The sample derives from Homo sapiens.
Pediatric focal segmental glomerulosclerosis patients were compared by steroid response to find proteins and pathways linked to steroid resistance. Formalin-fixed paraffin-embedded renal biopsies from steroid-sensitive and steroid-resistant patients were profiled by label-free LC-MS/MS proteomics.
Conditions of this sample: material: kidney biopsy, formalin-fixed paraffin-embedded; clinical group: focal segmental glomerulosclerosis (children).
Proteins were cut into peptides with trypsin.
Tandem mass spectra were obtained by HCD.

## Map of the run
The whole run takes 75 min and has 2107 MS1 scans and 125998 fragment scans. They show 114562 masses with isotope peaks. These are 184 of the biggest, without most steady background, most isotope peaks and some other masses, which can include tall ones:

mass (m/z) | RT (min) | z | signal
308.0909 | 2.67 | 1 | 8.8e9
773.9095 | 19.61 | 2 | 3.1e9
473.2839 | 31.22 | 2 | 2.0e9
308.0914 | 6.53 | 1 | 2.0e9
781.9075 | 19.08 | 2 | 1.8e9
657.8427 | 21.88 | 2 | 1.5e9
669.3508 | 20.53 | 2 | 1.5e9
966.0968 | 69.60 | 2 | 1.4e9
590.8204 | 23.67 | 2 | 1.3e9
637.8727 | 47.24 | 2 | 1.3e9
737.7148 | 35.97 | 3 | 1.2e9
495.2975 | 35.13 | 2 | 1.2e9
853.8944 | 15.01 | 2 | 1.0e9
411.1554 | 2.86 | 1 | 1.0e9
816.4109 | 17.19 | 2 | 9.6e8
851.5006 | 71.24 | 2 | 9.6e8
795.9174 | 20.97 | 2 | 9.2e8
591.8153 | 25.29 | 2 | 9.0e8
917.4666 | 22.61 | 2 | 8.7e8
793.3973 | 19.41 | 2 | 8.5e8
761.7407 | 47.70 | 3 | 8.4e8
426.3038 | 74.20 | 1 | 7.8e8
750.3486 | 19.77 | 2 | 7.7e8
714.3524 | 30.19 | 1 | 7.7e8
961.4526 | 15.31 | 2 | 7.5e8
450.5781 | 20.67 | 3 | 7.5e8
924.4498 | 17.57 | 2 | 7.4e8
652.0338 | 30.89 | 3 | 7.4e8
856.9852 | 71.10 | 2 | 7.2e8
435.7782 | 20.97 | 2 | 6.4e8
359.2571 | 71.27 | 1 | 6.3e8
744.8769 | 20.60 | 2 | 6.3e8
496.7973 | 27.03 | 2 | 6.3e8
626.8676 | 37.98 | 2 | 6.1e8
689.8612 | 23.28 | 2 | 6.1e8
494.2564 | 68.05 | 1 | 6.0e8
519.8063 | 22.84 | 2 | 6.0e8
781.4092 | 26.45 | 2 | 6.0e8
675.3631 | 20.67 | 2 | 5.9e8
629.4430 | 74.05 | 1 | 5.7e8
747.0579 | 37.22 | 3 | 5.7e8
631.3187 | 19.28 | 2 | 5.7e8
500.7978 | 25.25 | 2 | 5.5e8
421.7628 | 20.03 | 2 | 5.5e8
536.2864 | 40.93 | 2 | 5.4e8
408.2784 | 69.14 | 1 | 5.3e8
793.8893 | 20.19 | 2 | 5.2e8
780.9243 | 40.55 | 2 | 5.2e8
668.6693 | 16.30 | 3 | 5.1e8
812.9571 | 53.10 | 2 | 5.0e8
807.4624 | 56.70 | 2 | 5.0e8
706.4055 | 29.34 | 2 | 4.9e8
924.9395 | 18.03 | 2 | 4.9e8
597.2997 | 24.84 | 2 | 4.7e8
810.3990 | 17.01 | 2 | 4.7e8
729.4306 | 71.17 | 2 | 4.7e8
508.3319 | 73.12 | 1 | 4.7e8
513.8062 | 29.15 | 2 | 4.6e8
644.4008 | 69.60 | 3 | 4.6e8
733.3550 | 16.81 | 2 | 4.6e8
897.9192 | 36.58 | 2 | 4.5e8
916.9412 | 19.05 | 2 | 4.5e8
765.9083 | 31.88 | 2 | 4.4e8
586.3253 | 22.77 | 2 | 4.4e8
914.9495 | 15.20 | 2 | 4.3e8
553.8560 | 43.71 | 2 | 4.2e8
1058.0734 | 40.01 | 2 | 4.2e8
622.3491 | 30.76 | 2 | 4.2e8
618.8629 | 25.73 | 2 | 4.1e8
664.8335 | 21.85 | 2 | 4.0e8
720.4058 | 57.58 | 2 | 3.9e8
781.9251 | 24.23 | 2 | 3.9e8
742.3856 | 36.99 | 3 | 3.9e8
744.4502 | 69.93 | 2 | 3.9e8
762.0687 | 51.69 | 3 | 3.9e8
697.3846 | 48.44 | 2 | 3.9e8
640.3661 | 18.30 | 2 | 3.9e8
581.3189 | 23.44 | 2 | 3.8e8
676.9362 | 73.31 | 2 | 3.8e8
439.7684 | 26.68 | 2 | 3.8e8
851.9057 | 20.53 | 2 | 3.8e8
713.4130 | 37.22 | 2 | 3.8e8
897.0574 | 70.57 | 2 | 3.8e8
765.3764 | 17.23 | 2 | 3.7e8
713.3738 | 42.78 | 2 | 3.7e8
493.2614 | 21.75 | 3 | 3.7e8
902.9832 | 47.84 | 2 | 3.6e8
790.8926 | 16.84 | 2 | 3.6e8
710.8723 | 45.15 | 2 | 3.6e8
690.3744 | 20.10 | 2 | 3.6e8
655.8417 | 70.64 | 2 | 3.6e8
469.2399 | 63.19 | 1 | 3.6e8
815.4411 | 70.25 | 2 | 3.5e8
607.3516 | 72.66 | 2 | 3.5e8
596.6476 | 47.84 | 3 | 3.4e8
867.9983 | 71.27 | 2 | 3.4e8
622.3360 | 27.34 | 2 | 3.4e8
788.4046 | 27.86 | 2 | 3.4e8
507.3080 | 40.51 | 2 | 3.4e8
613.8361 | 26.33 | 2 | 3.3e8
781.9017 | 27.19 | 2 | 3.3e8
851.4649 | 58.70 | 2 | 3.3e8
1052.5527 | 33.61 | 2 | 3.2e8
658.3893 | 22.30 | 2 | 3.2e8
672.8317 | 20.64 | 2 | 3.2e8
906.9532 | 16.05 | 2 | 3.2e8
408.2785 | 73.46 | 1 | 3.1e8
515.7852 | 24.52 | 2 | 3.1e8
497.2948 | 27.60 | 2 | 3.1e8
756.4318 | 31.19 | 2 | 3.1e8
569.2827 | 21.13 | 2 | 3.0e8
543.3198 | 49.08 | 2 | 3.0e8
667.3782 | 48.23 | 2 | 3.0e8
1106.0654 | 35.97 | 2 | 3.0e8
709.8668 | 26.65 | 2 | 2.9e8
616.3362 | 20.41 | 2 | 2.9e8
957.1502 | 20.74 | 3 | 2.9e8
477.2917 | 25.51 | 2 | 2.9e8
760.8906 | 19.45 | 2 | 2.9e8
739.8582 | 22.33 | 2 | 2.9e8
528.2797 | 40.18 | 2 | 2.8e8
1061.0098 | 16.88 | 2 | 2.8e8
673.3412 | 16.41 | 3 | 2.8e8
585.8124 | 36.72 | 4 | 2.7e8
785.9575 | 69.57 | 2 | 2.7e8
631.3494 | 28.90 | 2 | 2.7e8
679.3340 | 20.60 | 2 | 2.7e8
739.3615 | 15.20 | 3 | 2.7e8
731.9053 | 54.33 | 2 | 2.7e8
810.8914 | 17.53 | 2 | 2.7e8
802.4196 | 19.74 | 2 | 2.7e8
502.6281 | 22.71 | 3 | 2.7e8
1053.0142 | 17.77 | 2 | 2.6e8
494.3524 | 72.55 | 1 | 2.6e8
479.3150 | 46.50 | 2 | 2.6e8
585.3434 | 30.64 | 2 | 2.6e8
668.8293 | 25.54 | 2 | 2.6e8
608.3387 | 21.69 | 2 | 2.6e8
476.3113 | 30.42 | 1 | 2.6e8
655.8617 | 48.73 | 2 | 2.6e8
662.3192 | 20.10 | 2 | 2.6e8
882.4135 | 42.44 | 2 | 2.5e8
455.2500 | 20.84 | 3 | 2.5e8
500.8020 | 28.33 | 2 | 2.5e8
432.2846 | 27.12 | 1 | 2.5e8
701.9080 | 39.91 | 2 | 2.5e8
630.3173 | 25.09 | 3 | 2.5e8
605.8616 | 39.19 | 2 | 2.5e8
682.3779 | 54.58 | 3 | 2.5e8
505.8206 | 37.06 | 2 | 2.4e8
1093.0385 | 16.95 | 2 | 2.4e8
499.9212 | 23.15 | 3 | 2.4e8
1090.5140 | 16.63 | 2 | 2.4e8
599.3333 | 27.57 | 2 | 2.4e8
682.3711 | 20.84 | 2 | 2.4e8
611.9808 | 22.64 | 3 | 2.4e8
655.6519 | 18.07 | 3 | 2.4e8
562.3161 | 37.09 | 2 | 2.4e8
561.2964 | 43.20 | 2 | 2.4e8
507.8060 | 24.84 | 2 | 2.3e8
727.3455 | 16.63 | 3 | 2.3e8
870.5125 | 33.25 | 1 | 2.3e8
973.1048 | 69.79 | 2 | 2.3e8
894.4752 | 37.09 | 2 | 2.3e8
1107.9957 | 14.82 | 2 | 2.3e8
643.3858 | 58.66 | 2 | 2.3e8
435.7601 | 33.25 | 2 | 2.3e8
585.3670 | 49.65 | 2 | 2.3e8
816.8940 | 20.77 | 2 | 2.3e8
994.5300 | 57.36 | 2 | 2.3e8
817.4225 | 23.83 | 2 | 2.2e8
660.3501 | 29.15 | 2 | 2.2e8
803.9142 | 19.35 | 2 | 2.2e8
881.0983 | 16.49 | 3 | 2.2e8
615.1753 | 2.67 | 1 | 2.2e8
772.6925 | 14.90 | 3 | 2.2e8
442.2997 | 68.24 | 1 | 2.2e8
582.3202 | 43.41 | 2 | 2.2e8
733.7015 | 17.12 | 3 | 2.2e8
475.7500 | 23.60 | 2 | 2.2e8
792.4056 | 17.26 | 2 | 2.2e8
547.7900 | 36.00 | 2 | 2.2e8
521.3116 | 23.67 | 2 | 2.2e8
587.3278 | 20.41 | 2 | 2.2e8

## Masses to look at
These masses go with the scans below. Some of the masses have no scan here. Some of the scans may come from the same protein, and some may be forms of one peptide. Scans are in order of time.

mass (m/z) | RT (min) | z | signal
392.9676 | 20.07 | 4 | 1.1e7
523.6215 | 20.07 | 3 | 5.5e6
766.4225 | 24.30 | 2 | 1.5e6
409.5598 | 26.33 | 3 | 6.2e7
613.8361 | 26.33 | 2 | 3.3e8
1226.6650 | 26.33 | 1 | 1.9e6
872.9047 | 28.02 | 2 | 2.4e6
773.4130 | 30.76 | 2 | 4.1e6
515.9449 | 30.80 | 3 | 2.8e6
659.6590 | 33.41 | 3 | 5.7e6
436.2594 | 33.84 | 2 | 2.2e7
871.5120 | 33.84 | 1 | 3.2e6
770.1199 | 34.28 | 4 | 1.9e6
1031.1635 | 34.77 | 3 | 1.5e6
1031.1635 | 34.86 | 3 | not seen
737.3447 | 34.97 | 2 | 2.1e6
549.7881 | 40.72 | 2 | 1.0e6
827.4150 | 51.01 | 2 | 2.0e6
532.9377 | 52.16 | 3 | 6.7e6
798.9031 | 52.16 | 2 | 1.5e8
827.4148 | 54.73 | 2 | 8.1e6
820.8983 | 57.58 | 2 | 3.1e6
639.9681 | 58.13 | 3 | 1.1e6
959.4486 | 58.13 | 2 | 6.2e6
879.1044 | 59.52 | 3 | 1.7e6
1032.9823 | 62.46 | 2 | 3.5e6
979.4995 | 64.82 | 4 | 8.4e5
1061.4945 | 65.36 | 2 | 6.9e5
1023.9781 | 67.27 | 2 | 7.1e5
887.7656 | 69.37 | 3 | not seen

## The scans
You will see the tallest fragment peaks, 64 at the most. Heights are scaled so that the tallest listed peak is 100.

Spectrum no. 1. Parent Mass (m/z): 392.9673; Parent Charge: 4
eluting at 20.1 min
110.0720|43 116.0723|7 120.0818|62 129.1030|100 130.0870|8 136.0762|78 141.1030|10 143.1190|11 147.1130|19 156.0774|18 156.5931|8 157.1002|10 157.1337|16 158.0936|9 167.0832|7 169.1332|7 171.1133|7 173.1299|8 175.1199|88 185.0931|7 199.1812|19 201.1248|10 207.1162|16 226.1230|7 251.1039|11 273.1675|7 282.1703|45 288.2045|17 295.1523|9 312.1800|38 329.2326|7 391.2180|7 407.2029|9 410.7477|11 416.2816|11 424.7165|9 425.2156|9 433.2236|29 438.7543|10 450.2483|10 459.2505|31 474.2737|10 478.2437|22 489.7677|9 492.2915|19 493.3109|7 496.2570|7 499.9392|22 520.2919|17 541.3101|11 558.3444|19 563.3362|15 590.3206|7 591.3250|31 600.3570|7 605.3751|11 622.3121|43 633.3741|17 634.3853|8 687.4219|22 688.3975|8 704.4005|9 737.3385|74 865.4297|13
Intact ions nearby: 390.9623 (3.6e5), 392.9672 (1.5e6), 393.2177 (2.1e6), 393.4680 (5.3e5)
Assignments:
m/z 110.0720: Imm-H
m/z 120.0818: Imm-F
m/z 136.0762: Imm-Y
m/z 156.5931: y2++
m/z 158.0936: y1-NH3+
m/z 173.1299: int(SI-CO)
m/z 175.1199: y1+
m/z 201.1248: int(SI)
m/z 207.1162: a2+
m/z 295.1523: y2-NH3+
m/z 312.1800: y2+
m/z 391.2180: b3+
m/z 407.2029: int(YRS)
m/z 424.7165: y6-NH3++
m/z 425.2156: y6-NH3++ M+1
m/z 433.2236: y6++
m/z 450.2483: a4+
m/z 459.2505: y3+
m/z 474.2737: b8++
m/z 478.2437: b4+
m/z 489.7677: y7++
m/z 499.9392: y11+++
m/z 520.2919: int(YRSI)
m/z 563.3362: a5+
m/z 591.3250: b5+
m/z 622.3121: y4+
m/z 704.4005: b6+
m/z 737.3385: y5+
m/z 865.4297: y6+
Best hit: AYRSIIKDYFHR - 99%
From: Glycine amidinotransferase, mitochondrial (GATM, P50440)

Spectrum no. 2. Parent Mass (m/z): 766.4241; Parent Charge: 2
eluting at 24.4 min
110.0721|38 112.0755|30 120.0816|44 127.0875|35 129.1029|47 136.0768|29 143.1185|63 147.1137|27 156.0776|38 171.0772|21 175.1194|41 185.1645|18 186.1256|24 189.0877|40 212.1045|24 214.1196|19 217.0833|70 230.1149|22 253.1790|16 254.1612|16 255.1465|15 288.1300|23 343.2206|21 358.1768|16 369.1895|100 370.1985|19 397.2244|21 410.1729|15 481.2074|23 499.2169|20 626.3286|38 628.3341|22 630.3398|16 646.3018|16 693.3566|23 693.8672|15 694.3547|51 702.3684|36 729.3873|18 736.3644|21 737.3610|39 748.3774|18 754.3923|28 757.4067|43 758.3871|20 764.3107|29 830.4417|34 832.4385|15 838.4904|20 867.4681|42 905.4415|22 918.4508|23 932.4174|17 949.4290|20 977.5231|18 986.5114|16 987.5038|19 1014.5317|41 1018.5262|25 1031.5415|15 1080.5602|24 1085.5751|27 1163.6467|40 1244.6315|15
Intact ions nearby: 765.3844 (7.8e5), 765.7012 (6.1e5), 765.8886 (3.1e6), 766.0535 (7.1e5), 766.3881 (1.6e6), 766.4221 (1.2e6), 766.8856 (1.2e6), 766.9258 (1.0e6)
Assignments:
m/z 129.1029: y1-H2O+
m/z 136.0768: Imm-Y
m/z 147.1137: y1+
m/z 254.1612: b2+
m/z 369.1895: b3+
m/z 693.3566: b11++
m/z 694.3547: b6+
m/z 757.4067: p-H2O++
m/z 838.4904: y6+
m/z 1080.5602: b9+
m/z 1163.6467: y9+
Best hit: RPDPIDWSLK[Methyl]YK - 35%
From: Glycine amidinotransferase, mitochondrial (GATM, P50440), if the peptide is right

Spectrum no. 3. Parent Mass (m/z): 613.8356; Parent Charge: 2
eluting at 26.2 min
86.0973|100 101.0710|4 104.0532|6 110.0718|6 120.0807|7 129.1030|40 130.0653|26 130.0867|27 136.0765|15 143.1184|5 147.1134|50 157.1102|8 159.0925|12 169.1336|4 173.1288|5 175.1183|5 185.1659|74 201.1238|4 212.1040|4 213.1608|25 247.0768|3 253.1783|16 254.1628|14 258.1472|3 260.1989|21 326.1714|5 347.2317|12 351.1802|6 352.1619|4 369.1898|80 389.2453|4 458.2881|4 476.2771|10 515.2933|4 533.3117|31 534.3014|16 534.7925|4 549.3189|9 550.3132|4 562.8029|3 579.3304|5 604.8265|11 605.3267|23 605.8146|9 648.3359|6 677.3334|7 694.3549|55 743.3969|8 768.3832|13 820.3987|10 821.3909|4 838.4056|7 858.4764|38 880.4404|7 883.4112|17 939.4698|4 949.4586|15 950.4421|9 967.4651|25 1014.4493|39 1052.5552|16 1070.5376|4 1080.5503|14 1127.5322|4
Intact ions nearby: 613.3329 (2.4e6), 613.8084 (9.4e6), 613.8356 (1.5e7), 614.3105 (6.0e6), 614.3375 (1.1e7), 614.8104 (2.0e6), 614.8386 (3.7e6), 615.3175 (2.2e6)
Assignments:
m/z 86.0973: Imm-L/I
m/z 129.1030: y1-H2O+
m/z 130.0867: y1-NH3+
m/z 147.1134: y1+
m/z 159.0925: Imm-W
m/z 173.1288: int(SL-CO)
m/z 201.1238: int(SL)
m/z 254.1628: b2+
m/z 260.1989: y2+
m/z 326.1714: int(DPI)
m/z 347.2317: y3+
m/z 351.1802: b3-H2O+
m/z 352.1619: b3-NH3+
m/z 369.1898: b3+
m/z 515.2933: y4-H2O+
m/z 533.3117: y4+
m/z 579.3304: b5+
m/z 604.8265: p-H2O++
m/z 605.3267: p-NH3++
m/z 648.3359: y5+
m/z 677.3334: b6-NH3+
m/z 694.3549: b6+
m/z 858.4764: y7+
m/z 880.4404: b7+
m/z 939.4698: a8+
m/z 949.4586: b8-H2O+
m/z 950.4421: b8-NH3+
m/z 967.4651: b8+
m/z 1052.5552: y9-H2O+
m/z 1080.5503: b9+
Best hit: RPDPIDWSLK - 99%
From: Glycine amidinotransferase, mitochondrial (GATM, P50440)
Probable second peptide in the scan: VIMDYESLEK (2+, m/z 613.81): b2+ 213.1608, y4+ 476.2771, y6+ 768.3832, y7+ 883.4112, y8+ 1014.4493, y9+ 1127.5322

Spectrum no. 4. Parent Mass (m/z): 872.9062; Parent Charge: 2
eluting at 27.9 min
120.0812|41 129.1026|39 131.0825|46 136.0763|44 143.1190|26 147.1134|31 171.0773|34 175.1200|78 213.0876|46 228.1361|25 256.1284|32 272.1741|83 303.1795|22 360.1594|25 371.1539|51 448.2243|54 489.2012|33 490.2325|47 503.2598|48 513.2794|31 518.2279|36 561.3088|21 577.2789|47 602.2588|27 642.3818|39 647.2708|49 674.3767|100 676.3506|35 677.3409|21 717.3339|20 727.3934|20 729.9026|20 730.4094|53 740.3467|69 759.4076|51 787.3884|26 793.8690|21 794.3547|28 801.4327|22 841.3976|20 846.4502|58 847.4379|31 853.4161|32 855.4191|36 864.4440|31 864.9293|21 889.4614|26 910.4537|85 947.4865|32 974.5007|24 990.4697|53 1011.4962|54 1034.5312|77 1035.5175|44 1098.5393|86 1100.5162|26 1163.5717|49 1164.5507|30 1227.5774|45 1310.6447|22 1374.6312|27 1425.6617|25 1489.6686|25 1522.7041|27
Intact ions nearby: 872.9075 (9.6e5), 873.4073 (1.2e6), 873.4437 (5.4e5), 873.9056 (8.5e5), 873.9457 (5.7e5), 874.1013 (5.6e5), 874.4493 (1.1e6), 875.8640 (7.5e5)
Assignments:
m/z 120.0812: Imm-F
m/z 131.0825: a1+
m/z 136.0763: Imm-Y
m/z 175.1200: y1+
m/z 228.1361: a2+
m/z 256.1284: b2+
m/z 272.1741: y2+
m/z 360.1594: int(PDF)
m/z 371.1539: b3+
m/z 489.2012: int(PDFE)
m/z 490.2325: a4+
m/z 513.2794: y5-CH4SO+
m/z 518.2279: b4+
m/z 577.2789: y5+
m/z 647.2708: b5+
m/z 740.3467: y6+
m/z 793.8690: y14++
m/z 846.4502: y8-CH4SO+
m/z 853.4161: y7+
m/z 910.4537: y8+
m/z 1011.4962: y9+
m/z 1034.5312: y10-CH4SO+
m/z 1098.5393: y10+
m/z 1163.5717: y11-CH4SO+
m/z 1227.5774: y11+
m/z 1310.6447: y12-CH4SO+
m/z 1374.6312: y12+
m/z 1489.6686: y13+
Best hit: [Carbamidomethyl]-TPDFESTGLYSAM[Oxidation]PR - 85%
From: Glycine amidinotransferase, mitochondrial (GATM, P50440)

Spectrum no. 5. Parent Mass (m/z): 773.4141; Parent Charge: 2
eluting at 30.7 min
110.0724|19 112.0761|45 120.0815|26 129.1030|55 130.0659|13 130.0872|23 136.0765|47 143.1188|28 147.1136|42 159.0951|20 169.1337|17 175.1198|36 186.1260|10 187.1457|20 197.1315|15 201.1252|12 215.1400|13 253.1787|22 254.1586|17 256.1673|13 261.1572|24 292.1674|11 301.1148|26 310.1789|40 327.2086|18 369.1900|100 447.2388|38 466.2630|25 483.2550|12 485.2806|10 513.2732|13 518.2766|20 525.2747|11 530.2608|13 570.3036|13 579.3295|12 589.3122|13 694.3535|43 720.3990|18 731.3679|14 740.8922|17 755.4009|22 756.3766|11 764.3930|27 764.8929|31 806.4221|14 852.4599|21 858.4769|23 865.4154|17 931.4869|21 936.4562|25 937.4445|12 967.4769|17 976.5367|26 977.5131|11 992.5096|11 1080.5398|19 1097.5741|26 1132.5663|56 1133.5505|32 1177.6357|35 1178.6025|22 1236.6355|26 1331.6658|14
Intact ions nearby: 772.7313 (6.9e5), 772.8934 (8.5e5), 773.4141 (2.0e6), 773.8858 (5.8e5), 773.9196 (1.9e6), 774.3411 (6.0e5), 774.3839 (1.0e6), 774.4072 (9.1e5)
Against scan 3, the neutral mass is about 319.16 Da heavier. Recurring here: scan 3's b2+, b3+, b5+, b6+, b8+, b9+ and y1+. Moved by the same mass: that scan's y4+ to 852.4599 (y6+ here), y7+ to 1177.6357 (y9+ here).
Assignments:
m/z 129.1030: y1-H2O+
m/z 130.0872: y1-NH3+
m/z 136.0765: Imm-Y
m/z 147.1136: y1+
m/z 254.1586: b2+
m/z 292.1674: y2-H2O+
m/z 310.1789: y2+
m/z 369.1900: b3+
m/z 466.2630: y3+
m/z 579.3295: b5+
m/z 589.3122: y9++
m/z 694.3535: b6+
m/z 764.3930: p-H2O++
m/z 764.8929: p-NH3++
m/z 852.4599: y6+
m/z 967.4769: b8+
m/z 1080.5398: b9+
m/z 1177.6357: y9+
m/z 1236.6355: b10+
Best hit: RPDPIDWSLK[Formyl]YK - 90%
From: Glycine amidinotransferase, mitochondrial (GATM, P50440)

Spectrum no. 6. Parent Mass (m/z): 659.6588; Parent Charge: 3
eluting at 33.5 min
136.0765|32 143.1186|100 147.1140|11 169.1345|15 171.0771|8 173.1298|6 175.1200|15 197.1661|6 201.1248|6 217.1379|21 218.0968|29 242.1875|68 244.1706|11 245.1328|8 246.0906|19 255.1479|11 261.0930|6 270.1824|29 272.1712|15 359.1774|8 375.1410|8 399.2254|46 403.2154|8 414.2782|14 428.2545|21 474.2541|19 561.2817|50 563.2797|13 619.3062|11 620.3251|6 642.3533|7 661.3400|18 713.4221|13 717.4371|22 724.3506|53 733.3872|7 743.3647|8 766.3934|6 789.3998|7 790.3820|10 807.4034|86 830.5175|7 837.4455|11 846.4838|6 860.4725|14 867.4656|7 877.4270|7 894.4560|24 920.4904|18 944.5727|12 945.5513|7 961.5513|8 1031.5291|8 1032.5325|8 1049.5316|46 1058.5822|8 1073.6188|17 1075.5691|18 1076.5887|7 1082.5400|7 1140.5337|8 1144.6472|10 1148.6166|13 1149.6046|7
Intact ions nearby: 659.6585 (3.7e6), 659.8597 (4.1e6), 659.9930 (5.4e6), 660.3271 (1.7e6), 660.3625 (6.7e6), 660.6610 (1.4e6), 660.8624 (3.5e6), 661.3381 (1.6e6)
Assignments:
m/z 136.0765: Imm-Y
m/z 175.1200: y1+
m/z 255.1479: y2-NH3+
m/z 272.1712: y2+
m/z 403.2154: y3+
m/z 474.2541: y4+
m/z 561.2817: y5+
m/z 619.3062: b5+
m/z 724.3506: y6+
m/z 743.3647: b13-H2O++
m/z 766.3934: b6+
m/z 837.4455: y7+
m/z 877.4270: y8-NH3+
m/z 894.4560: y8+
m/z 1082.5400: y10+
m/z 1140.5337: b10+
Best hit: YK[Methyl]TPDFESTGLYSAMPR - 70%; alternatively YKTPD[Methyl]FESTGLYSAMPR - 15%
Positional isomers that this scan does not fully resolve.
From: Glycine amidinotransferase, mitochondrial (GATM, P50440)

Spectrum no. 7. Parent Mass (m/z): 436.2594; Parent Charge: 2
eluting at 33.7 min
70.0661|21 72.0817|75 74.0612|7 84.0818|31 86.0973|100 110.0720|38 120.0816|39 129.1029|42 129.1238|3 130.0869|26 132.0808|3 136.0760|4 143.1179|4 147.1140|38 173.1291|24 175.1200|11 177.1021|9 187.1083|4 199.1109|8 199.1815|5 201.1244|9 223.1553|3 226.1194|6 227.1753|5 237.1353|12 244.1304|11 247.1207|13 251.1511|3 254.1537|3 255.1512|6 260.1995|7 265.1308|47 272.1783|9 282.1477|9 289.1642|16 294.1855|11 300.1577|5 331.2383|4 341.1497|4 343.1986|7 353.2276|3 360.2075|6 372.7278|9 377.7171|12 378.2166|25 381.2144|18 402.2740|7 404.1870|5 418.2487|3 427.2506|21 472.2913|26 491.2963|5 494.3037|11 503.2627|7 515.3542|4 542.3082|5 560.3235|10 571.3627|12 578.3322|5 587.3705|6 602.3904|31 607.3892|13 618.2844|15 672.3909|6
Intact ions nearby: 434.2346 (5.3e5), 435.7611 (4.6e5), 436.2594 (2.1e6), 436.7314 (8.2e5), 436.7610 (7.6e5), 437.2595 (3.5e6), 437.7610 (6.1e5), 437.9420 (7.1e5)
Assignments:
m/z 72.0817: Imm-V
m/z 84.0818: Imm-K-NH3
m/z 86.0973: Imm-L/I
m/z 110.0720: Imm-H
m/z 120.0816: Imm-F
m/z 129.1029: y1-H2O+
m/z 130.0869: y1-NH3+
m/z 147.1140: y1+
m/z 173.1291: int(IS-CO)
m/z 199.1815: int(II-CO)
m/z 201.1244: int(IS)
m/z 223.1553: int(HI-CO)
m/z 227.1753: int(II)
m/z 237.1353: a2+
m/z 247.1207: b2-H2O+
m/z 251.1511: int(HI)
m/z 265.1308: b2+
m/z 294.1855: y2+
m/z 360.2075: b3-H2O+
m/z 372.7278: y6++
m/z 378.2166: b3+
m/z 381.2144: y3+
m/z 427.2506: p-H2O++
m/z 491.2963: b4+
m/z 494.3037: y4+
m/z 560.3235: b5-H2O+
m/z 578.3322: b5+
m/z 607.3892: y5+
Best hit: [Formyl]-VHIISFK - 85%
From: Glycine amidinotransferase, mitochondrial (GATM, P50440)

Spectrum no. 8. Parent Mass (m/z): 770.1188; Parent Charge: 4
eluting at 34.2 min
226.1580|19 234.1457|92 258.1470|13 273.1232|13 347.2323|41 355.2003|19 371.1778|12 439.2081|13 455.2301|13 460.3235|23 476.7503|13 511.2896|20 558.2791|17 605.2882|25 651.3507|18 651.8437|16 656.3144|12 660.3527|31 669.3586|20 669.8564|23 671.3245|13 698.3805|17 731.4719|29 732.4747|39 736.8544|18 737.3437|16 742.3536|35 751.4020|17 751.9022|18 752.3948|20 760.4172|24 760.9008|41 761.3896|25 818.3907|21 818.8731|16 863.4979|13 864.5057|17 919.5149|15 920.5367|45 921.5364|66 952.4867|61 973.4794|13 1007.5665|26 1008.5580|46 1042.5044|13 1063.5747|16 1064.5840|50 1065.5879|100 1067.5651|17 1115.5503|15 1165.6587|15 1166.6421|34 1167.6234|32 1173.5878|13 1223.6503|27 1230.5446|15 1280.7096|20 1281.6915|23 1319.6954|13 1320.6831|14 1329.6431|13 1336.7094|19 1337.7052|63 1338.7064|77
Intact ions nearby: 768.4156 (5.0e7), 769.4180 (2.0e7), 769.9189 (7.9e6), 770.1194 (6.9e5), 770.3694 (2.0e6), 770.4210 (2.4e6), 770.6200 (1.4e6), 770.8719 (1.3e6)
Assignments:
m/z 273.1232: y2-NH3+
m/z 371.1778: b3-H2O+
m/z 476.7503: y8++
m/z 558.2791: y9++
m/z 605.2882: y5+
m/z 656.3144: b12-H2O++
m/z 736.8544: y12++
m/z 742.3536: y6+
m/z 952.4867: y8+
m/z 1115.5503: y9+
Best hit: WTTAPKPTMADELYNQDYPIHSVEDR - 60%
From: Glycine amidinotransferase, mitochondrial (GATM, P50440), if the peptide is right

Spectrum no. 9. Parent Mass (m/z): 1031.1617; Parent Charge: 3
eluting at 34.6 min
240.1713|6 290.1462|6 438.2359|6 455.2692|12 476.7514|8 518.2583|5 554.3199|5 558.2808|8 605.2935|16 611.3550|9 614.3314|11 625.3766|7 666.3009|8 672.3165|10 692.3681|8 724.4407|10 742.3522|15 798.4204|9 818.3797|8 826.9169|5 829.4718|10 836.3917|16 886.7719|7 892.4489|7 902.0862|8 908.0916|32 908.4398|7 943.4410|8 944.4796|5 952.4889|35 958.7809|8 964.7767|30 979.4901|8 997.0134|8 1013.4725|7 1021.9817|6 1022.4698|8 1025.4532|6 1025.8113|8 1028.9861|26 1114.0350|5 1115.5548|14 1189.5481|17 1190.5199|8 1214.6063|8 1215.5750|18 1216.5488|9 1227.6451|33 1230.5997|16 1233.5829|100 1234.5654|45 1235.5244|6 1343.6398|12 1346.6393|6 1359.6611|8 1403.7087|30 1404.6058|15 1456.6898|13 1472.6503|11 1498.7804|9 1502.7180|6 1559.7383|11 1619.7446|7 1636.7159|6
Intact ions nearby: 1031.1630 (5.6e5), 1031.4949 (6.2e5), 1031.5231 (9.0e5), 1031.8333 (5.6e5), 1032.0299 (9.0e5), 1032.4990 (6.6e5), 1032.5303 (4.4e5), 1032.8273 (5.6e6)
Assignments: no ion series assigned
Best hit: not identified

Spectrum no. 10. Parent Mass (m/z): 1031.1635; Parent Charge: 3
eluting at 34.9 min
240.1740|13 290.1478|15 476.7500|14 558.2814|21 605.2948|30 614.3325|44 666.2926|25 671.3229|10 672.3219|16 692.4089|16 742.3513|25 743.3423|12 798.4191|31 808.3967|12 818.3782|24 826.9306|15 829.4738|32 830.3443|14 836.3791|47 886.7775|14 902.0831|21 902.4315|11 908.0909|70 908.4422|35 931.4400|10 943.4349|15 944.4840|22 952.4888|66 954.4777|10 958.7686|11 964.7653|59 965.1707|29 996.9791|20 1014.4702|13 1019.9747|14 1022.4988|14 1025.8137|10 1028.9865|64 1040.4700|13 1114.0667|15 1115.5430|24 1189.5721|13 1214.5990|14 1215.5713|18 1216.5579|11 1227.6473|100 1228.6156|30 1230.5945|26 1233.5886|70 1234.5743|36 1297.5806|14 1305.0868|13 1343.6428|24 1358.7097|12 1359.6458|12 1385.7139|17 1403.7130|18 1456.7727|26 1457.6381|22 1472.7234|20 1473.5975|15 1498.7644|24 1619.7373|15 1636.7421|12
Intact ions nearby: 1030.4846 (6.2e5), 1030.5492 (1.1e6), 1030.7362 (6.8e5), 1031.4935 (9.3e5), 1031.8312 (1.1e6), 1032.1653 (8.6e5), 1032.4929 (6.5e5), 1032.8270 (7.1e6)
Assignments:
m/z 290.1478: y2+
m/z 476.7500: y8++
m/z 558.2814: y9++
m/z 605.2948: y5+
m/z 672.3219: b12++
m/z 742.3513: y6+
m/z 818.3782: y13++
m/z 931.4400: b16++
m/z 952.4888: y8+
m/z 1115.5430: y9+
m/z 1214.5990: b11+
m/z 1230.5945: y10+
m/z 1343.6428: b12+
Best hit: WTTAPK[Methyl]PTMADELYNQDYPIHSVEDR - 25%; alternatively WTTAPKPTMAD[Methyl]ELYNQDYPIHSVEDR - 5%
Positional isomers that this scan does not fully resolve.
From: Glycine amidinotransferase, mitochondrial (GATM, P50440), if the peptide is right

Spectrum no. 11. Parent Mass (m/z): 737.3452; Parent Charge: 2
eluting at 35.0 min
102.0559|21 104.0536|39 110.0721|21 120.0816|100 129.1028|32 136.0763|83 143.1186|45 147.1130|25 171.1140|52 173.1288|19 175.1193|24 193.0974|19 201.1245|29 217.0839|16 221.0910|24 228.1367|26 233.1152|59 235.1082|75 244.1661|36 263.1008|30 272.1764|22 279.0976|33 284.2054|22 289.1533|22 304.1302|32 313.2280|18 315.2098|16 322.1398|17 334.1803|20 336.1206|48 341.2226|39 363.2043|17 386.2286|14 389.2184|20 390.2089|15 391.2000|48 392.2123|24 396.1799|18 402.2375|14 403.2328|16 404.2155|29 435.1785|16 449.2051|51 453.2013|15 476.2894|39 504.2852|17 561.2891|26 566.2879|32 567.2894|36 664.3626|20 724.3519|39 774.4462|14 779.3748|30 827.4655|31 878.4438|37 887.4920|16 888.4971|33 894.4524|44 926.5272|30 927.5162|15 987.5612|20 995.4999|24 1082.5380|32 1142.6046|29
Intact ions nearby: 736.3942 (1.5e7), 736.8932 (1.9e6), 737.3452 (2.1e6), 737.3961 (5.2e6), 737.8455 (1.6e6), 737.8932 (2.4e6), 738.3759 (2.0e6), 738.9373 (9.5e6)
Assignments:
m/z 102.0559: Imm-E
m/z 104.0536: Imm-M
m/z 120.0816: Imm-F
m/z 136.0763: Imm-Y
m/z 175.1193: y1+
m/z 235.1082: a2+
m/z 263.1008: b2+
m/z 272.1764: y2+
m/z 304.1302: int(YSA-H2O)
m/z 322.1398: int(YSA)
m/z 334.1803: int(GLY)
m/z 561.2891: y5+
m/z 724.3519: y6+
m/z 894.4524: y8+
m/z 995.4999: y9+
m/z 1082.5380: y10+
Best hit: DFESTGLYSAMPR - 99%
From: Glycine amidinotransferase, mitochondrial (GATM, P50440)

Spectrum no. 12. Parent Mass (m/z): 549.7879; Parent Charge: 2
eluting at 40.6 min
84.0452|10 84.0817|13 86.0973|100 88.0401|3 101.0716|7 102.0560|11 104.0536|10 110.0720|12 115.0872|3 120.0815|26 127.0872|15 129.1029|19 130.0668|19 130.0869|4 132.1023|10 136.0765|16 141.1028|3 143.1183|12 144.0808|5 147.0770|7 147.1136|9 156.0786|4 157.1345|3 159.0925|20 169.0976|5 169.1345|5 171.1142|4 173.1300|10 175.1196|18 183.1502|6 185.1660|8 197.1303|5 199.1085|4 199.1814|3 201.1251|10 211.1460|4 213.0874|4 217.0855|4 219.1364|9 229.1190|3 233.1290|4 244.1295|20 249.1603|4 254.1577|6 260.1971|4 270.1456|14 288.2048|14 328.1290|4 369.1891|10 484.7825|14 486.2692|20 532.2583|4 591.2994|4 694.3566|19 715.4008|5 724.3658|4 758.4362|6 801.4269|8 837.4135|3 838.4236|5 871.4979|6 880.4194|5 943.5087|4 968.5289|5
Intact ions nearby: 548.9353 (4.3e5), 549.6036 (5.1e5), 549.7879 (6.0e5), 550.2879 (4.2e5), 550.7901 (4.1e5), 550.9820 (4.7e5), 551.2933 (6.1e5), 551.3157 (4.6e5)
Compared with scan 3, this peptide measures about 128.10 Da lighter. Recurring here: scan 3's b2+, b3+ and b6+. Shifted by that mass: that scan's y2+ to 132.1023 (y1+ here), y3+ to 219.1364 (y2+ here).
Assignments:
m/z 86.0973: Imm-L/I
m/z 88.0401: Imm-D
m/z 132.1023: y1+
m/z 159.0925: Imm-W
m/z 201.1251: y2-H2O+
m/z 219.1364: y2+
m/z 254.1577: b2+
m/z 369.1891: b3+
m/z 694.3566: b6+
m/z 880.4194: b7+
Best hit: RPDPIDWSL - 50%
From: Glycine amidinotransferase, mitochondrial (GATM, P50440), if the peptide is right

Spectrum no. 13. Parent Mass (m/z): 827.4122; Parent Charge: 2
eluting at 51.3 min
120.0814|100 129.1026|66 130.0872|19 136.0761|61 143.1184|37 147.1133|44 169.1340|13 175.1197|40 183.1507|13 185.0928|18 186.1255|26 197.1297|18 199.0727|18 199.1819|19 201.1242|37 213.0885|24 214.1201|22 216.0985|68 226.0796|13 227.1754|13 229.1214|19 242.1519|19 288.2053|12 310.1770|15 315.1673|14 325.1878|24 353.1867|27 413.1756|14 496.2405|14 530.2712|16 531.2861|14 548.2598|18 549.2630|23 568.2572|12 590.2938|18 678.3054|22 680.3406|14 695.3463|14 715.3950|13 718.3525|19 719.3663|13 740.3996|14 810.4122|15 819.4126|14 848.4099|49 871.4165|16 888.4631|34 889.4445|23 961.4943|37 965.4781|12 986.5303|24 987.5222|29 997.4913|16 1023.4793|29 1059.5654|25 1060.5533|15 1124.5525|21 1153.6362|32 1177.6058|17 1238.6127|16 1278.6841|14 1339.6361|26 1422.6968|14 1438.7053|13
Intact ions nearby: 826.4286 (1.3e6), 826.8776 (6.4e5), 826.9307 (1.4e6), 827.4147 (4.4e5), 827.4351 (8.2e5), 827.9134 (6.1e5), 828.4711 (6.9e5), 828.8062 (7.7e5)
Assignments:
m/z 136.0761: Imm-Y
m/z 175.1197: y1+
m/z 199.0727: b2-NH3+
m/z 216.0985: b2+
m/z 315.1673: b3+
m/z 549.2630: y3+
m/z 678.3054: y4+
m/z 848.4099: y6+
m/z 961.4943: y7+
m/z 1124.5525: y8+
m/z 1238.6127: y9+
m/z 1438.7053: y11+
Best hit: SQVTNYLGIEWM[Carbamidomethyl]R - 70%
From: Glycine amidinotransferase, mitochondrial (GATM, P50440), if the peptide is right

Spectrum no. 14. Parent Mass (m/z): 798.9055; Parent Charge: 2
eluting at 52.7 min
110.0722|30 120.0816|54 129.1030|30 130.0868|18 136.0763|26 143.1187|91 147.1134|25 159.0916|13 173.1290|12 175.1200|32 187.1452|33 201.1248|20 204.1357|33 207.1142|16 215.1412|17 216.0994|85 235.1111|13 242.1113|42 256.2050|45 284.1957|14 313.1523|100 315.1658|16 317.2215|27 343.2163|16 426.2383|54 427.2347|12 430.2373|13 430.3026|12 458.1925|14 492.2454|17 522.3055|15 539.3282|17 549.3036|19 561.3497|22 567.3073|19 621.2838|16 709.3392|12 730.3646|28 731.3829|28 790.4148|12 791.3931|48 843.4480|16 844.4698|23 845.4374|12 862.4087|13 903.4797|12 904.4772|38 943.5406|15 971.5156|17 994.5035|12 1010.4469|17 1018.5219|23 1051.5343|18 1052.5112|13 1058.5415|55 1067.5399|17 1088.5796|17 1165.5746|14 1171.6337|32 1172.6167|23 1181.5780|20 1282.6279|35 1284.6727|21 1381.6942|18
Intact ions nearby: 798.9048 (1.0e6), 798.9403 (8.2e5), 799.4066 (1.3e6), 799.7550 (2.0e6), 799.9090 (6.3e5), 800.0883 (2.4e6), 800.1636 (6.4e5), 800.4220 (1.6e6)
Assignments:
m/z 136.0763: Imm-Y
m/z 159.0916: Imm-W
m/z 175.1200: y1+
m/z 216.0994: b2+
m/z 284.1957: int(LGI)
m/z 315.1658: b3+
m/z 492.2454: y3+
m/z 621.2838: y4+
m/z 791.3931: y6+
m/z 904.4772: y7+
m/z 1067.5399: y8+
m/z 1181.5780: y9+
m/z 1282.6279: y10+
m/z 1381.6942: y11+
Best hit: SQVTNYLGIEWMR - 99%
From: Glycine amidinotransferase, mitochondrial (GATM, P50440)

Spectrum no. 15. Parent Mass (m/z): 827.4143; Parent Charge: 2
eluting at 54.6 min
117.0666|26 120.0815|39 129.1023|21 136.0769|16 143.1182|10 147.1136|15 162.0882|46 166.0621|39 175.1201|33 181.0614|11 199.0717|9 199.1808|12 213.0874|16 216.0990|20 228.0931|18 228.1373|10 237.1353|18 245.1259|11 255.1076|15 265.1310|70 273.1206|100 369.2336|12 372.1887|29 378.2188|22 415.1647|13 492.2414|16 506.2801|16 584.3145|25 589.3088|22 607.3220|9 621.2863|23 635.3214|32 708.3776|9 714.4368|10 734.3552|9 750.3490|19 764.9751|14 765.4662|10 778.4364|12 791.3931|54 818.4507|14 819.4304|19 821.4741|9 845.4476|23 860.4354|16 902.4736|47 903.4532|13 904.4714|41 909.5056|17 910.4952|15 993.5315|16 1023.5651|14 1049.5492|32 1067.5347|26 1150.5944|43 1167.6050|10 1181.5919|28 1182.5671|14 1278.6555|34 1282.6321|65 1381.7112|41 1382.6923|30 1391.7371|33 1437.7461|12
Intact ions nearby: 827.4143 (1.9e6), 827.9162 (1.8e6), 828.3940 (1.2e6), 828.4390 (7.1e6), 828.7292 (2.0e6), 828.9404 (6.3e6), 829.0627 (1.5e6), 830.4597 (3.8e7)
Compared with scan 14, the neutral mass is about 57.02 Da heavier. Shared peaks include scan 14's y3+, y4+, y6+, y7+, y8+, y9+, y10+ and y11+. Shifted by that mass: scan 14's b2+ to 273.1206, b3+ to 372.1887.
Assignments:
m/z 117.0666: a1+
m/z 136.0769: Imm-Y
m/z 175.1201: y1+
m/z 245.1259: a2+
m/z 255.1076: b2-H2O+
m/z 273.1206: b2+
m/z 372.1887: b3+
m/z 492.2414: y3+
m/z 621.2863: y4+
m/z 734.3552: y5+
m/z 750.3490: b6+
m/z 791.3931: y6+
m/z 904.4714: y7+
m/z 1049.5492: y8-H2O+
m/z 1067.5347: y8+
m/z 1181.5919: y9+
m/z 1282.6321: y10+
m/z 1381.7112: y11+
Best hit: [Carbamidomethyl]-SQVTNYLGIEWMR - 70%
From: Glycine amidinotransferase, mitochondrial (GATM, P50440), if the peptide is right

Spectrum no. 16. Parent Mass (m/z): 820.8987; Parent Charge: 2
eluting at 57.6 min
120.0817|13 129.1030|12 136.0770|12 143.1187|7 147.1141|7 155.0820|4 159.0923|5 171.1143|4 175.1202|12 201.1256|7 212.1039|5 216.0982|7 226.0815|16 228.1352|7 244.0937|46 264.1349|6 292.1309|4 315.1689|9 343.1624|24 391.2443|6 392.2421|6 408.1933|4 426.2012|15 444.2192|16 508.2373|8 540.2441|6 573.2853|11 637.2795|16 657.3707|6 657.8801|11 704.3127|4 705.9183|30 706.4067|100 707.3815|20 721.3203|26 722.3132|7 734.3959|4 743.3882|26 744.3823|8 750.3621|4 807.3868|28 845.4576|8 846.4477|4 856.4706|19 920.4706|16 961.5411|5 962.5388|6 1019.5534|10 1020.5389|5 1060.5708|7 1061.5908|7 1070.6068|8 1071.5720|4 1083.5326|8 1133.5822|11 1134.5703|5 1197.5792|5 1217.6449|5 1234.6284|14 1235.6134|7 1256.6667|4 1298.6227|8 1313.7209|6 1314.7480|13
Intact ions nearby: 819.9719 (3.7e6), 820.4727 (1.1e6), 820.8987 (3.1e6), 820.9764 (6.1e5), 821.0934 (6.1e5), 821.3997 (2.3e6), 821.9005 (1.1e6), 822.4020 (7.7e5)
Assignments:
m/z 136.0770: Imm-Y
m/z 159.0923: Imm-W
m/z 175.1202: y1+
m/z 216.0982: a2+
m/z 226.0815: b2-H2O+
m/z 244.0937: b2+
m/z 315.1689: a3+
m/z 343.1624: b3+
m/z 426.2012: b4-H2O+
m/z 508.2373: y3+
m/z 540.2441: b5-H2O+
m/z 637.2795: y4+
m/z 721.3203: b6+
m/z 743.3882: y6-CH4SO+
m/z 750.3621: y5+
m/z 807.3868: y6+
m/z 856.4706: y7-CH4SO+
m/z 920.4706: y7+
m/z 1083.5326: y8+
m/z 1133.5822: y9-CH4SO+
m/z 1197.5792: y9+
m/z 1234.6284: y10-CH4SO+
m/z 1298.6227: y10+
Best hit: [Formyl]-SQVTNYLGIEWM[Oxidation]R - 90%
From: Glycine amidinotransferase, mitochondrial (GATM, P50440)

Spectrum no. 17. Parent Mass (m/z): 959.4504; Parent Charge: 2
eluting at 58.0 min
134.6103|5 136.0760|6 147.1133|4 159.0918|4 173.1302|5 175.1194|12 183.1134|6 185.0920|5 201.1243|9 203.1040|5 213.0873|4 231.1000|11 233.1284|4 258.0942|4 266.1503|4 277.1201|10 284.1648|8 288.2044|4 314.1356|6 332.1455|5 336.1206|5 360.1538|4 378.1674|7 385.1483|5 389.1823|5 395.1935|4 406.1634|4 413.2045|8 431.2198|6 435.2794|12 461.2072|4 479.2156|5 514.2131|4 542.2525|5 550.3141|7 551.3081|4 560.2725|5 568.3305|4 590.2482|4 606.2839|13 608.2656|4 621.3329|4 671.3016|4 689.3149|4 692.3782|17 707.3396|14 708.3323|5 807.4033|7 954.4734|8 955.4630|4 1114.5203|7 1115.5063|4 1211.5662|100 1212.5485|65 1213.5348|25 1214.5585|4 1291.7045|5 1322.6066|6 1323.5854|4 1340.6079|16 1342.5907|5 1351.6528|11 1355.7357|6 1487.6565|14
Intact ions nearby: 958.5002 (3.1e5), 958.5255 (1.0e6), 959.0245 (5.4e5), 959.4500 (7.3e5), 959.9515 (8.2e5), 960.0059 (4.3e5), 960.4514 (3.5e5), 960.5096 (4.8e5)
Assignments:
m/z 173.1302: a2+
m/z 175.1194: y1+
m/z 183.1134: b2-H2O+
m/z 185.0920: int(TT-H2O)
m/z 201.1243: b2+
m/z 203.1040: int(TT)
m/z 213.0873: int(TE-H2O)
m/z 231.1000: int(TE)
m/z 258.0942: int(PC[Carbamidomethyl])
m/z 277.1201: int(EF)
m/z 284.1648: b3-H2O+
m/z 288.2044: y2+
m/z 314.1356: int(TTE-H2O)
m/z 332.1455: int(TTE)
m/z 378.1674: int(TEF)
m/z 406.1634: int(EFE)
m/z 413.2045: b4-H2O+
m/z 431.2198: b4+
m/z 435.2794: y3+
m/z 479.2156: int(TTEF)
m/z 560.2725: b5-H2O+
m/z 606.2839: y10++
m/z 621.3329: y5+
m/z 689.3149: b6-H2O+
m/z 692.3782: y6+
m/z 707.3396: b6+
m/z 807.4033: y7+
m/z 954.4734: y8+
m/z 1114.5203: y9+
m/z 1211.5662: y10+
m/z 1322.6066: y11-H2O+
m/z 1323.5854: y11-NH3+
m/z 1340.6079: y11+
m/z 1487.6565: y12+
Best hit: VTTEFEPC[Carbamidomethyl]FDAADFIR - 99%
From: Glycine amidinotransferase, mitochondrial (GATM, P50440)

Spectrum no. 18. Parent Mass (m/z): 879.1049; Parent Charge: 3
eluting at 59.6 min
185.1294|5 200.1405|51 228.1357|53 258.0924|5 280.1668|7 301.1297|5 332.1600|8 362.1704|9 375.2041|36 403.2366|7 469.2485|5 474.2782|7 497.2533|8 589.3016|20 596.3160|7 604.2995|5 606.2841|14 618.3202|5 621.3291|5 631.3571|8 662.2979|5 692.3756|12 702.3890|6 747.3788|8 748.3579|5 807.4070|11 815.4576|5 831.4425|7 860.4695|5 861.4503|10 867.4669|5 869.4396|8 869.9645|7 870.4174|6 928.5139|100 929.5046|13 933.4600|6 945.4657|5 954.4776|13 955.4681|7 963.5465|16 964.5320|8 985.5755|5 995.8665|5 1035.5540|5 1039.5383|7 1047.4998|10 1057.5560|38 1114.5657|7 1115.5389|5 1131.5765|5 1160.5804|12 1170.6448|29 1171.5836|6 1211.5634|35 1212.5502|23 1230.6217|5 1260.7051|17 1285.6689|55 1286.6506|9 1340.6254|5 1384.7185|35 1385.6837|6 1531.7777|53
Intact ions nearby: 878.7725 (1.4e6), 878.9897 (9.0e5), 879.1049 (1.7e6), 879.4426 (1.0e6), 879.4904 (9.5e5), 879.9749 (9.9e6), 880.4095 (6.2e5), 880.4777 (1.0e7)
Assignments:
m/z 185.1294: b2+
m/z 606.2841: y10++
m/z 662.2979: y11-NH3++
m/z 692.3756: y6+
m/z 807.4070: y7+
m/z 954.4776: y8+
m/z 1211.5634: y10+
Best hit: LAAQGKFVTTEFEPC[Carbamidomethyl]FDAADFIR with an M+2 precursor - 90%
From: Glycine amidinotransferase, mitochondrial (GATM, P50440)

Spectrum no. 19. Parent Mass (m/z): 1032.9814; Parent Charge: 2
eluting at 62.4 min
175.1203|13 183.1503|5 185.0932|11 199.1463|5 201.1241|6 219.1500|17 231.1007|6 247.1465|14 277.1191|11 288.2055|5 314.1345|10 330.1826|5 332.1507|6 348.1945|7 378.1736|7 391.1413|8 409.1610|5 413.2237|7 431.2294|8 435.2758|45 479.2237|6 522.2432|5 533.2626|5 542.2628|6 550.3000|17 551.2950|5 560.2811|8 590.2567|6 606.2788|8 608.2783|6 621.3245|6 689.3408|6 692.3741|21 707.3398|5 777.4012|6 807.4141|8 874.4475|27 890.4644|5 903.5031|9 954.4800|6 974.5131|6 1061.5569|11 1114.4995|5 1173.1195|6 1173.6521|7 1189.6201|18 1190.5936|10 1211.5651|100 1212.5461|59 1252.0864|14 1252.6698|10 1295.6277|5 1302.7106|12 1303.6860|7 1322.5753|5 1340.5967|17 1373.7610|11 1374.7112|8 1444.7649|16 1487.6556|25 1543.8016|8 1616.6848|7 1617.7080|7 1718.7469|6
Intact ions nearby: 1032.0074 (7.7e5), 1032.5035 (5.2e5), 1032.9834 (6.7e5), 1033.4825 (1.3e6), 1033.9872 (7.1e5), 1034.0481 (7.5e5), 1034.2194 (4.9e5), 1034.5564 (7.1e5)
Compared with scan 17, the neutral mass is about 147.06 Da heavier. The peaks in common include that scan's y6+, y7+, y8+, y9+, y10+, y10++, y11+ and y12+. Moved by the same mass: scan 17's b2+ to 348.1945 (b3+ here).
Assignments:
m/z 175.1203: y1+
m/z 201.1241: int(VT)
m/z 219.1500: a2+
m/z 231.1007: int(TE)
m/z 247.1465: b2+
m/z 277.1191: int(EF)
m/z 288.2055: y2+
m/z 330.1826: b3-H2O+
m/z 348.1945: b3+
m/z 431.2294: b4-H2O+
m/z 435.2758: y3+
m/z 533.2626: y4-NH3+
m/z 550.3000: y4+
m/z 560.2811: b5-H2O+
m/z 606.2788: y10++
m/z 621.3245: y5+
m/z 692.3741: y6+
m/z 707.3398: b6-H2O+
m/z 807.4141: y7+
m/z 954.4800: y8+
m/z 1114.4995: y9+
m/z 1211.5651: y10+
m/z 1322.5753: y11-H2O+
m/z 1340.5967: y11+
m/z 1487.6556: y12+
m/z 1616.6848: y13+
Best hit: FVTTEFEPC[Carbamidomethyl]FDAADFIR - 99%
From: Glycine amidinotransferase, mitochondrial (GATM, P50440)

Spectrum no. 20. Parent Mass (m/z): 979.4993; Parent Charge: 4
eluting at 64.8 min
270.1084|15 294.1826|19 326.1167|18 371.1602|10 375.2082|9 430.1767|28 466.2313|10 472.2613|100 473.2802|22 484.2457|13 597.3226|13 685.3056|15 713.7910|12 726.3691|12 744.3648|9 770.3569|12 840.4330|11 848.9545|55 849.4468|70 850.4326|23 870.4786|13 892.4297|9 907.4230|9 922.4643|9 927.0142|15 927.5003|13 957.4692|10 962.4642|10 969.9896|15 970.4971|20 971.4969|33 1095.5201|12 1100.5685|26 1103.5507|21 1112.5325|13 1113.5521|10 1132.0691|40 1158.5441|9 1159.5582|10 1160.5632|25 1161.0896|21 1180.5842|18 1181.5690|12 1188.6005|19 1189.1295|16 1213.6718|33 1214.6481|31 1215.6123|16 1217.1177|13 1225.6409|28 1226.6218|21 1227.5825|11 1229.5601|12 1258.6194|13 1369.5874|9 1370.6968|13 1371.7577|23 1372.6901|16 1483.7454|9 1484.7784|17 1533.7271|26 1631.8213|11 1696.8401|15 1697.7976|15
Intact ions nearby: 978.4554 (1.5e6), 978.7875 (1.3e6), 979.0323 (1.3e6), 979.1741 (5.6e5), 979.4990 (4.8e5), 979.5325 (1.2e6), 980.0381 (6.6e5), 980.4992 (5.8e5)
Assignments:
m/z 294.1826: y2+
m/z 685.3056: b12++
m/z 849.4468: y22+++
m/z 892.4297: y14++
m/z 1132.0691: y19++
m/z 1215.6123: b23++
m/z 1217.1177: y21++
m/z 1369.5874: b12+
m/z 1370.6968: y10+
m/z 1696.8401: y13+
Best hit: DPNPM[Oxidation]HIDATFNIIGPGIVLSNPDRPC[Carbamidomethyl]H[Carbamidomethyl]QIDLFK - 15%; alternatively DP[Oxidation]NPMHIDATFNIIGPGIVLSNPDRPC[Carbamidomethyl]H[Carbamidomethyl]QIDLFK - 10%; alternatively DPNP[Oxidation]MHIDATFNIIGPGIVLSNPDRPC[Carbamidomethyl]H[Carbamidomethyl]QIDLFK - 10%
Positional isomers that this scan does not fully resolve.
From: Glycine amidinotransferase, mitochondrial (GATM, P50440), if the peptide is right

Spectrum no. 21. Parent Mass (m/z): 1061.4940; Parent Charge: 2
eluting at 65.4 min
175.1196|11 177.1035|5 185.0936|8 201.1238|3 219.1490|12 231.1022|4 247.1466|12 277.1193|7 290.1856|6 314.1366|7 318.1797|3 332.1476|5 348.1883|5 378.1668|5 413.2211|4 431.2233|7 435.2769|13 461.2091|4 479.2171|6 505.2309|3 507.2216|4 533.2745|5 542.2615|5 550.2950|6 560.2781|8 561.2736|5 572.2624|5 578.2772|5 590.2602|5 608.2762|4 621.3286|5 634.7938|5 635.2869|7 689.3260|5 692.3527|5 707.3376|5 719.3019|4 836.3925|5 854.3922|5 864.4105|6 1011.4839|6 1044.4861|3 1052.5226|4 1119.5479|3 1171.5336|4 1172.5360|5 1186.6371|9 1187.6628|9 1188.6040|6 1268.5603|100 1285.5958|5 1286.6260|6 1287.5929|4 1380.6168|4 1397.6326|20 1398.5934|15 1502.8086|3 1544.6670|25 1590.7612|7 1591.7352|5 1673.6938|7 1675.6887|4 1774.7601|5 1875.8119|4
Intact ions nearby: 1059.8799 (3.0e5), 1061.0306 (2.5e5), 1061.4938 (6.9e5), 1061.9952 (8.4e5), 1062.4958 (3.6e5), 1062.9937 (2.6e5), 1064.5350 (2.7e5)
Relative to scan 19, this peptide measures about 57.03 Da heavier. The peaks in common include scan 19's b2+, b3+, y1+, y3+, y4+ and y5+. Shifted by that mass, divided by the ion's charge: scan 19's y8+ to 1011.4839, y9+ to 1171.5336, y10++ to 634.7938, y11+ to 1397.6326, y12+ to 1544.6670.
Assignments:
m/z 175.1196: y1+
m/z 201.1238: int(VT)
m/z 219.1490: a2+
m/z 247.1466: b2+
m/z 277.1193: int(EF)
m/z 348.1883: b3+
m/z 378.1668: int(TEF)
m/z 431.2233: b4-H2O+
m/z 435.2769: y3+
m/z 533.2745: y4-NH3+
m/z 550.2950: y4+
m/z 560.2781: b5-H2O+
m/z 578.2772: b5+
m/z 621.3286: y5+
m/z 634.7938: y10++
m/z 707.3376: b6-H2O+
m/z 836.3925: b7-H2O+
m/z 854.3922: b7+
m/z 864.4105: y7+
m/z 1011.4839: y8+
m/z 1171.5336: y9+
m/z 1172.5360: y9+ M+1
m/z 1268.5603: y10+
m/z 1397.6326: y11+
m/z 1544.6670: y12+
m/z 1673.6938: y13+
m/z 1774.7601: y14+
m/z 1875.8119: y15+
Best hit: FVTTEFEPC[Carbamidomethyl]FD[Carbamidomethyl]AADFIR - 75%
From: Glycine amidinotransferase, mitochondrial (GATM, P50440), if the peptide is right

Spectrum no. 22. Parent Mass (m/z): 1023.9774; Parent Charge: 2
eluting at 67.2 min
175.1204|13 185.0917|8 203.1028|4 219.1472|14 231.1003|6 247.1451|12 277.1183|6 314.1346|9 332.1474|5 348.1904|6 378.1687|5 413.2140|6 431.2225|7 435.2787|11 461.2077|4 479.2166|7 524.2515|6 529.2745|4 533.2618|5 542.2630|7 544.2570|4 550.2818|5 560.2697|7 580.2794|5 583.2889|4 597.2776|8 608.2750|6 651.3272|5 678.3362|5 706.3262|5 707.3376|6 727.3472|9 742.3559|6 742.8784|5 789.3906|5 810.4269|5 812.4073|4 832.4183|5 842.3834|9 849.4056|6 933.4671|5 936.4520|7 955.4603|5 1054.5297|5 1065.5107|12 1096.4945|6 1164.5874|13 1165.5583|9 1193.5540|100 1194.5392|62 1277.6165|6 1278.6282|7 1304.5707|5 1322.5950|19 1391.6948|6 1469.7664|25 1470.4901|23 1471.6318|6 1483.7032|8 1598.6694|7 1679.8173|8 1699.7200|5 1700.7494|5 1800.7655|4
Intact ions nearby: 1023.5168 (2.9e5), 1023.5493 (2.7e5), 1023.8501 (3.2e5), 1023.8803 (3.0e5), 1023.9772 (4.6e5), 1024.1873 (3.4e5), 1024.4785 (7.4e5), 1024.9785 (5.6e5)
Assignments:
m/z 175.1204: y1+
m/z 219.1472: a2+
m/z 247.1451: b2+
m/z 314.1346: int(TTE-H2O)
m/z 332.1474: int(TTE)
m/z 348.1904: b3+
m/z 378.1687: int(TEF)
m/z 431.2225: b4-H2O+
m/z 435.2787: y3+
m/z 479.2166: int(TTEF)
m/z 533.2618: y4-NH3+
m/z 560.2697: b5-H2O+
m/z 597.2776: y10++
m/z 707.3376: b6-H2O+
m/z 789.3906: y7+
m/z 936.4520: y8+
m/z 1096.4945: y9+
m/z 1193.5540: y10+
m/z 1304.5707: y11-H2O+
m/z 1322.5950: y11+
m/z 1598.6694: y13+
m/z 1699.7200: y14+
m/z 1800.7655: y15+
Best hit: FVTTEFEPC[Carbamidomethyl]FD[Dehydrated]AADFIR - 45%; alternatively FVTTEFEPC[Carbamidomethyl]FDAAD[Dehydrated]FIR - 45%
Positional isomers that this scan does not fully resolve.
From: Glycine amidinotransferase, mitochondrial (GATM, P50440)

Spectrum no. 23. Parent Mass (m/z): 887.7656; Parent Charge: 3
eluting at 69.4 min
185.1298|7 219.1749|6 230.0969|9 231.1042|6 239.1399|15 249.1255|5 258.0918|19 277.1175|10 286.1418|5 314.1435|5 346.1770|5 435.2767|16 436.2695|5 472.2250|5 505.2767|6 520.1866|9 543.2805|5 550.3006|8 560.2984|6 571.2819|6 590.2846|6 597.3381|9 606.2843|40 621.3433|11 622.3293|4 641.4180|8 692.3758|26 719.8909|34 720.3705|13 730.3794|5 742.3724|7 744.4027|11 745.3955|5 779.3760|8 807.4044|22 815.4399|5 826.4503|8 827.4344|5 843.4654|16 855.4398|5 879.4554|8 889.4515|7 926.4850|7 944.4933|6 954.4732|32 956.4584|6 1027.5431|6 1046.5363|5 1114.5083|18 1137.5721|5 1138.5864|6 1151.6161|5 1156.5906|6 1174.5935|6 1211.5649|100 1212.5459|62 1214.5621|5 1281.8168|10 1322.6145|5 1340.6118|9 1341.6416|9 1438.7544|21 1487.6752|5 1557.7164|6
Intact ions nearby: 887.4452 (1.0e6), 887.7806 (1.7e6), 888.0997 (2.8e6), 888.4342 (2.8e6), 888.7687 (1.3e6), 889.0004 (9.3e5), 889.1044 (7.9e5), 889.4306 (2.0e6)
Against scan 19, the neutral mass is about 596.33 Da heavier. The peaks in common include scan 19's y6+, y7+, y8+, y9+, y10+, y10++, y11+ and y12+. Shifted by that mass: scan 19's b2+ to 843.4654 (b8+ here).
Assignments:
m/z 185.1298: b2+
m/z 230.0969: int(PC[Carbamidomethyl]-CO)
m/z 249.1255: int(EF-CO)
m/z 258.0918: int(PC[Carbamidomethyl])
m/z 277.1175: int(EF)
m/z 435.2767: y3+
m/z 520.1866: int(PC[Carbamidomethyl]FD)
m/z 550.3006: y4+
m/z 597.3381: b6+
m/z 606.2843: y10++
m/z 621.3433: y5+
m/z 692.3758: y6+
m/z 744.4027: b7+
m/z 807.4044: y7+
m/z 826.4503: b8-NH3+
m/z 843.4654: b8+
m/z 954.4732: y8+
m/z 1114.5083: y9+
m/z 1156.5906: b11-H2O+
m/z 1211.5649: y10+
m/z 1340.6118: y11+
m/z 1487.6752: y12+
Best hit: LAAQGK[Formyl]FVTTEFEPC[Carbamidomethyl]FDAADFIR - 85%; alternatively [Formyl]-LAAQGKFVTTEFEPC[Carbamidomethyl]FDAADFIR - 5%
Positional isomers that this scan does not fully resolve.
From: Glycine amidinotransferase, mitochondrial (GATM, P50440)

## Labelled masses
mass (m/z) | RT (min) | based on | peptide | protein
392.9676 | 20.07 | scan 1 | AYRSIIKDYFHR | GATM
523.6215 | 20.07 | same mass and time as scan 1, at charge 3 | AYRSIIKDYFHR | GATM
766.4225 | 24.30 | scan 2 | RPDPIDWSLK[Methyl]YK (only a guess) | GATM, if the peptide is right
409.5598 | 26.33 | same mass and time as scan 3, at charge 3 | RPDPIDWSLK | GATM
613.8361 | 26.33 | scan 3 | RPDPIDWSLK | GATM
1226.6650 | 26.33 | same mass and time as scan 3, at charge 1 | RPDPIDWSLK | GATM
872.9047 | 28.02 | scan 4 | [Carbamidomethyl]-TPDFESTGLYSAM[Oxidation]PR | GATM
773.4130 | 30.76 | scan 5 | RPDPIDWSLK[Formyl]YK | GATM
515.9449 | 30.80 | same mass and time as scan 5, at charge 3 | RPDPIDWSLK[Formyl]YK | GATM
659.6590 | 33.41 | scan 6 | YK[Methyl]TPDFESTGLYSAMPR (site uncertain) | GATM
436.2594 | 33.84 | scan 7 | [Formyl]-VHIISFK | GATM
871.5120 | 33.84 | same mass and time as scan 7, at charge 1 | [Formyl]-VHIISFK | GATM
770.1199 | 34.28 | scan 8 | WTTAPKPTMADELYNQDYPIHSVEDR (uncertain) | GATM, if the peptide is right
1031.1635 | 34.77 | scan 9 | unlabelled | -
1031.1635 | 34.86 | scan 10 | WTTAPK[Methyl]PTMADELYNQDYPIHSVEDR (only a guess) | GATM, if the peptide is right
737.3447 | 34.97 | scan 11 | DFESTGLYSAMPR | GATM
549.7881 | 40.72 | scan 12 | RPDPIDWSL (uncertain) | GATM, if the peptide is right
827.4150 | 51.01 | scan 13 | SQVTNYLGIEWM[Carbamidomethyl]R (uncertain) | GATM, if the peptide is right
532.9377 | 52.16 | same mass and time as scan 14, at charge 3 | SQVTNYLGIEWMR | GATM
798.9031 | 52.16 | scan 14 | SQVTNYLGIEWMR | GATM
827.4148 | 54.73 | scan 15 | [Carbamidomethyl]-SQVTNYLGIEWMR (uncertain) | GATM, if the peptide is right
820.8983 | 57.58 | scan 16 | [Formyl]-SQVTNYLGIEWM[Oxidation]R | GATM
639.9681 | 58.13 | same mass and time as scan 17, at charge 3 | VTTEFEPC[Carbamidomethyl]FDAADFIR | GATM
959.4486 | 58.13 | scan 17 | VTTEFEPC[Carbamidomethyl]FDAADFIR | GATM
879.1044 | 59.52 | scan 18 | LAAQGKFVTTEFEPC[Carbamidomethyl]FDAADFIR with an M+2 precursor | GATM
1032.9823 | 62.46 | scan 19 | FVTTEFEPC[Carbamidomethyl]FDAADFIR | GATM
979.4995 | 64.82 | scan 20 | DPNPM[Oxidation]HIDATFNIIGPGIVLSNPDRPC[Carbamidomethyl]H[Carbamidomethyl]QIDLFK (only a guess) | GATM, if the peptide is right
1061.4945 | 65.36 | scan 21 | FVTTEFEPC[Carbamidomethyl]FD[Carbamidomethyl]AADFIR (uncertain) | GATM, if the peptide is right
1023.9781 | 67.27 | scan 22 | FVTTEFEPC[Carbamidomethyl]FD[Dehydrated]AADFIR (site uncertain) | GATM
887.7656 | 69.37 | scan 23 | LAAQGK[Formyl]FVTTEFEPC[Carbamidomethyl]FDAADFIR (site uncertain) | GATM

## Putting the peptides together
- Scans 1, 3, 4, 5, 6, 7, 11, 14, 16, 17, 18, 19, 22 and 23: 11 peptides of Glycine amidinotransferase, mitochondrial (GATM, P50440). These scans cover residues 143-169, 195-206, 238-260, 270-282 and 291-297 of its 423 residues. Scans 2, 8, 10, 12, 13, 15, 20 and 21 may belong here too.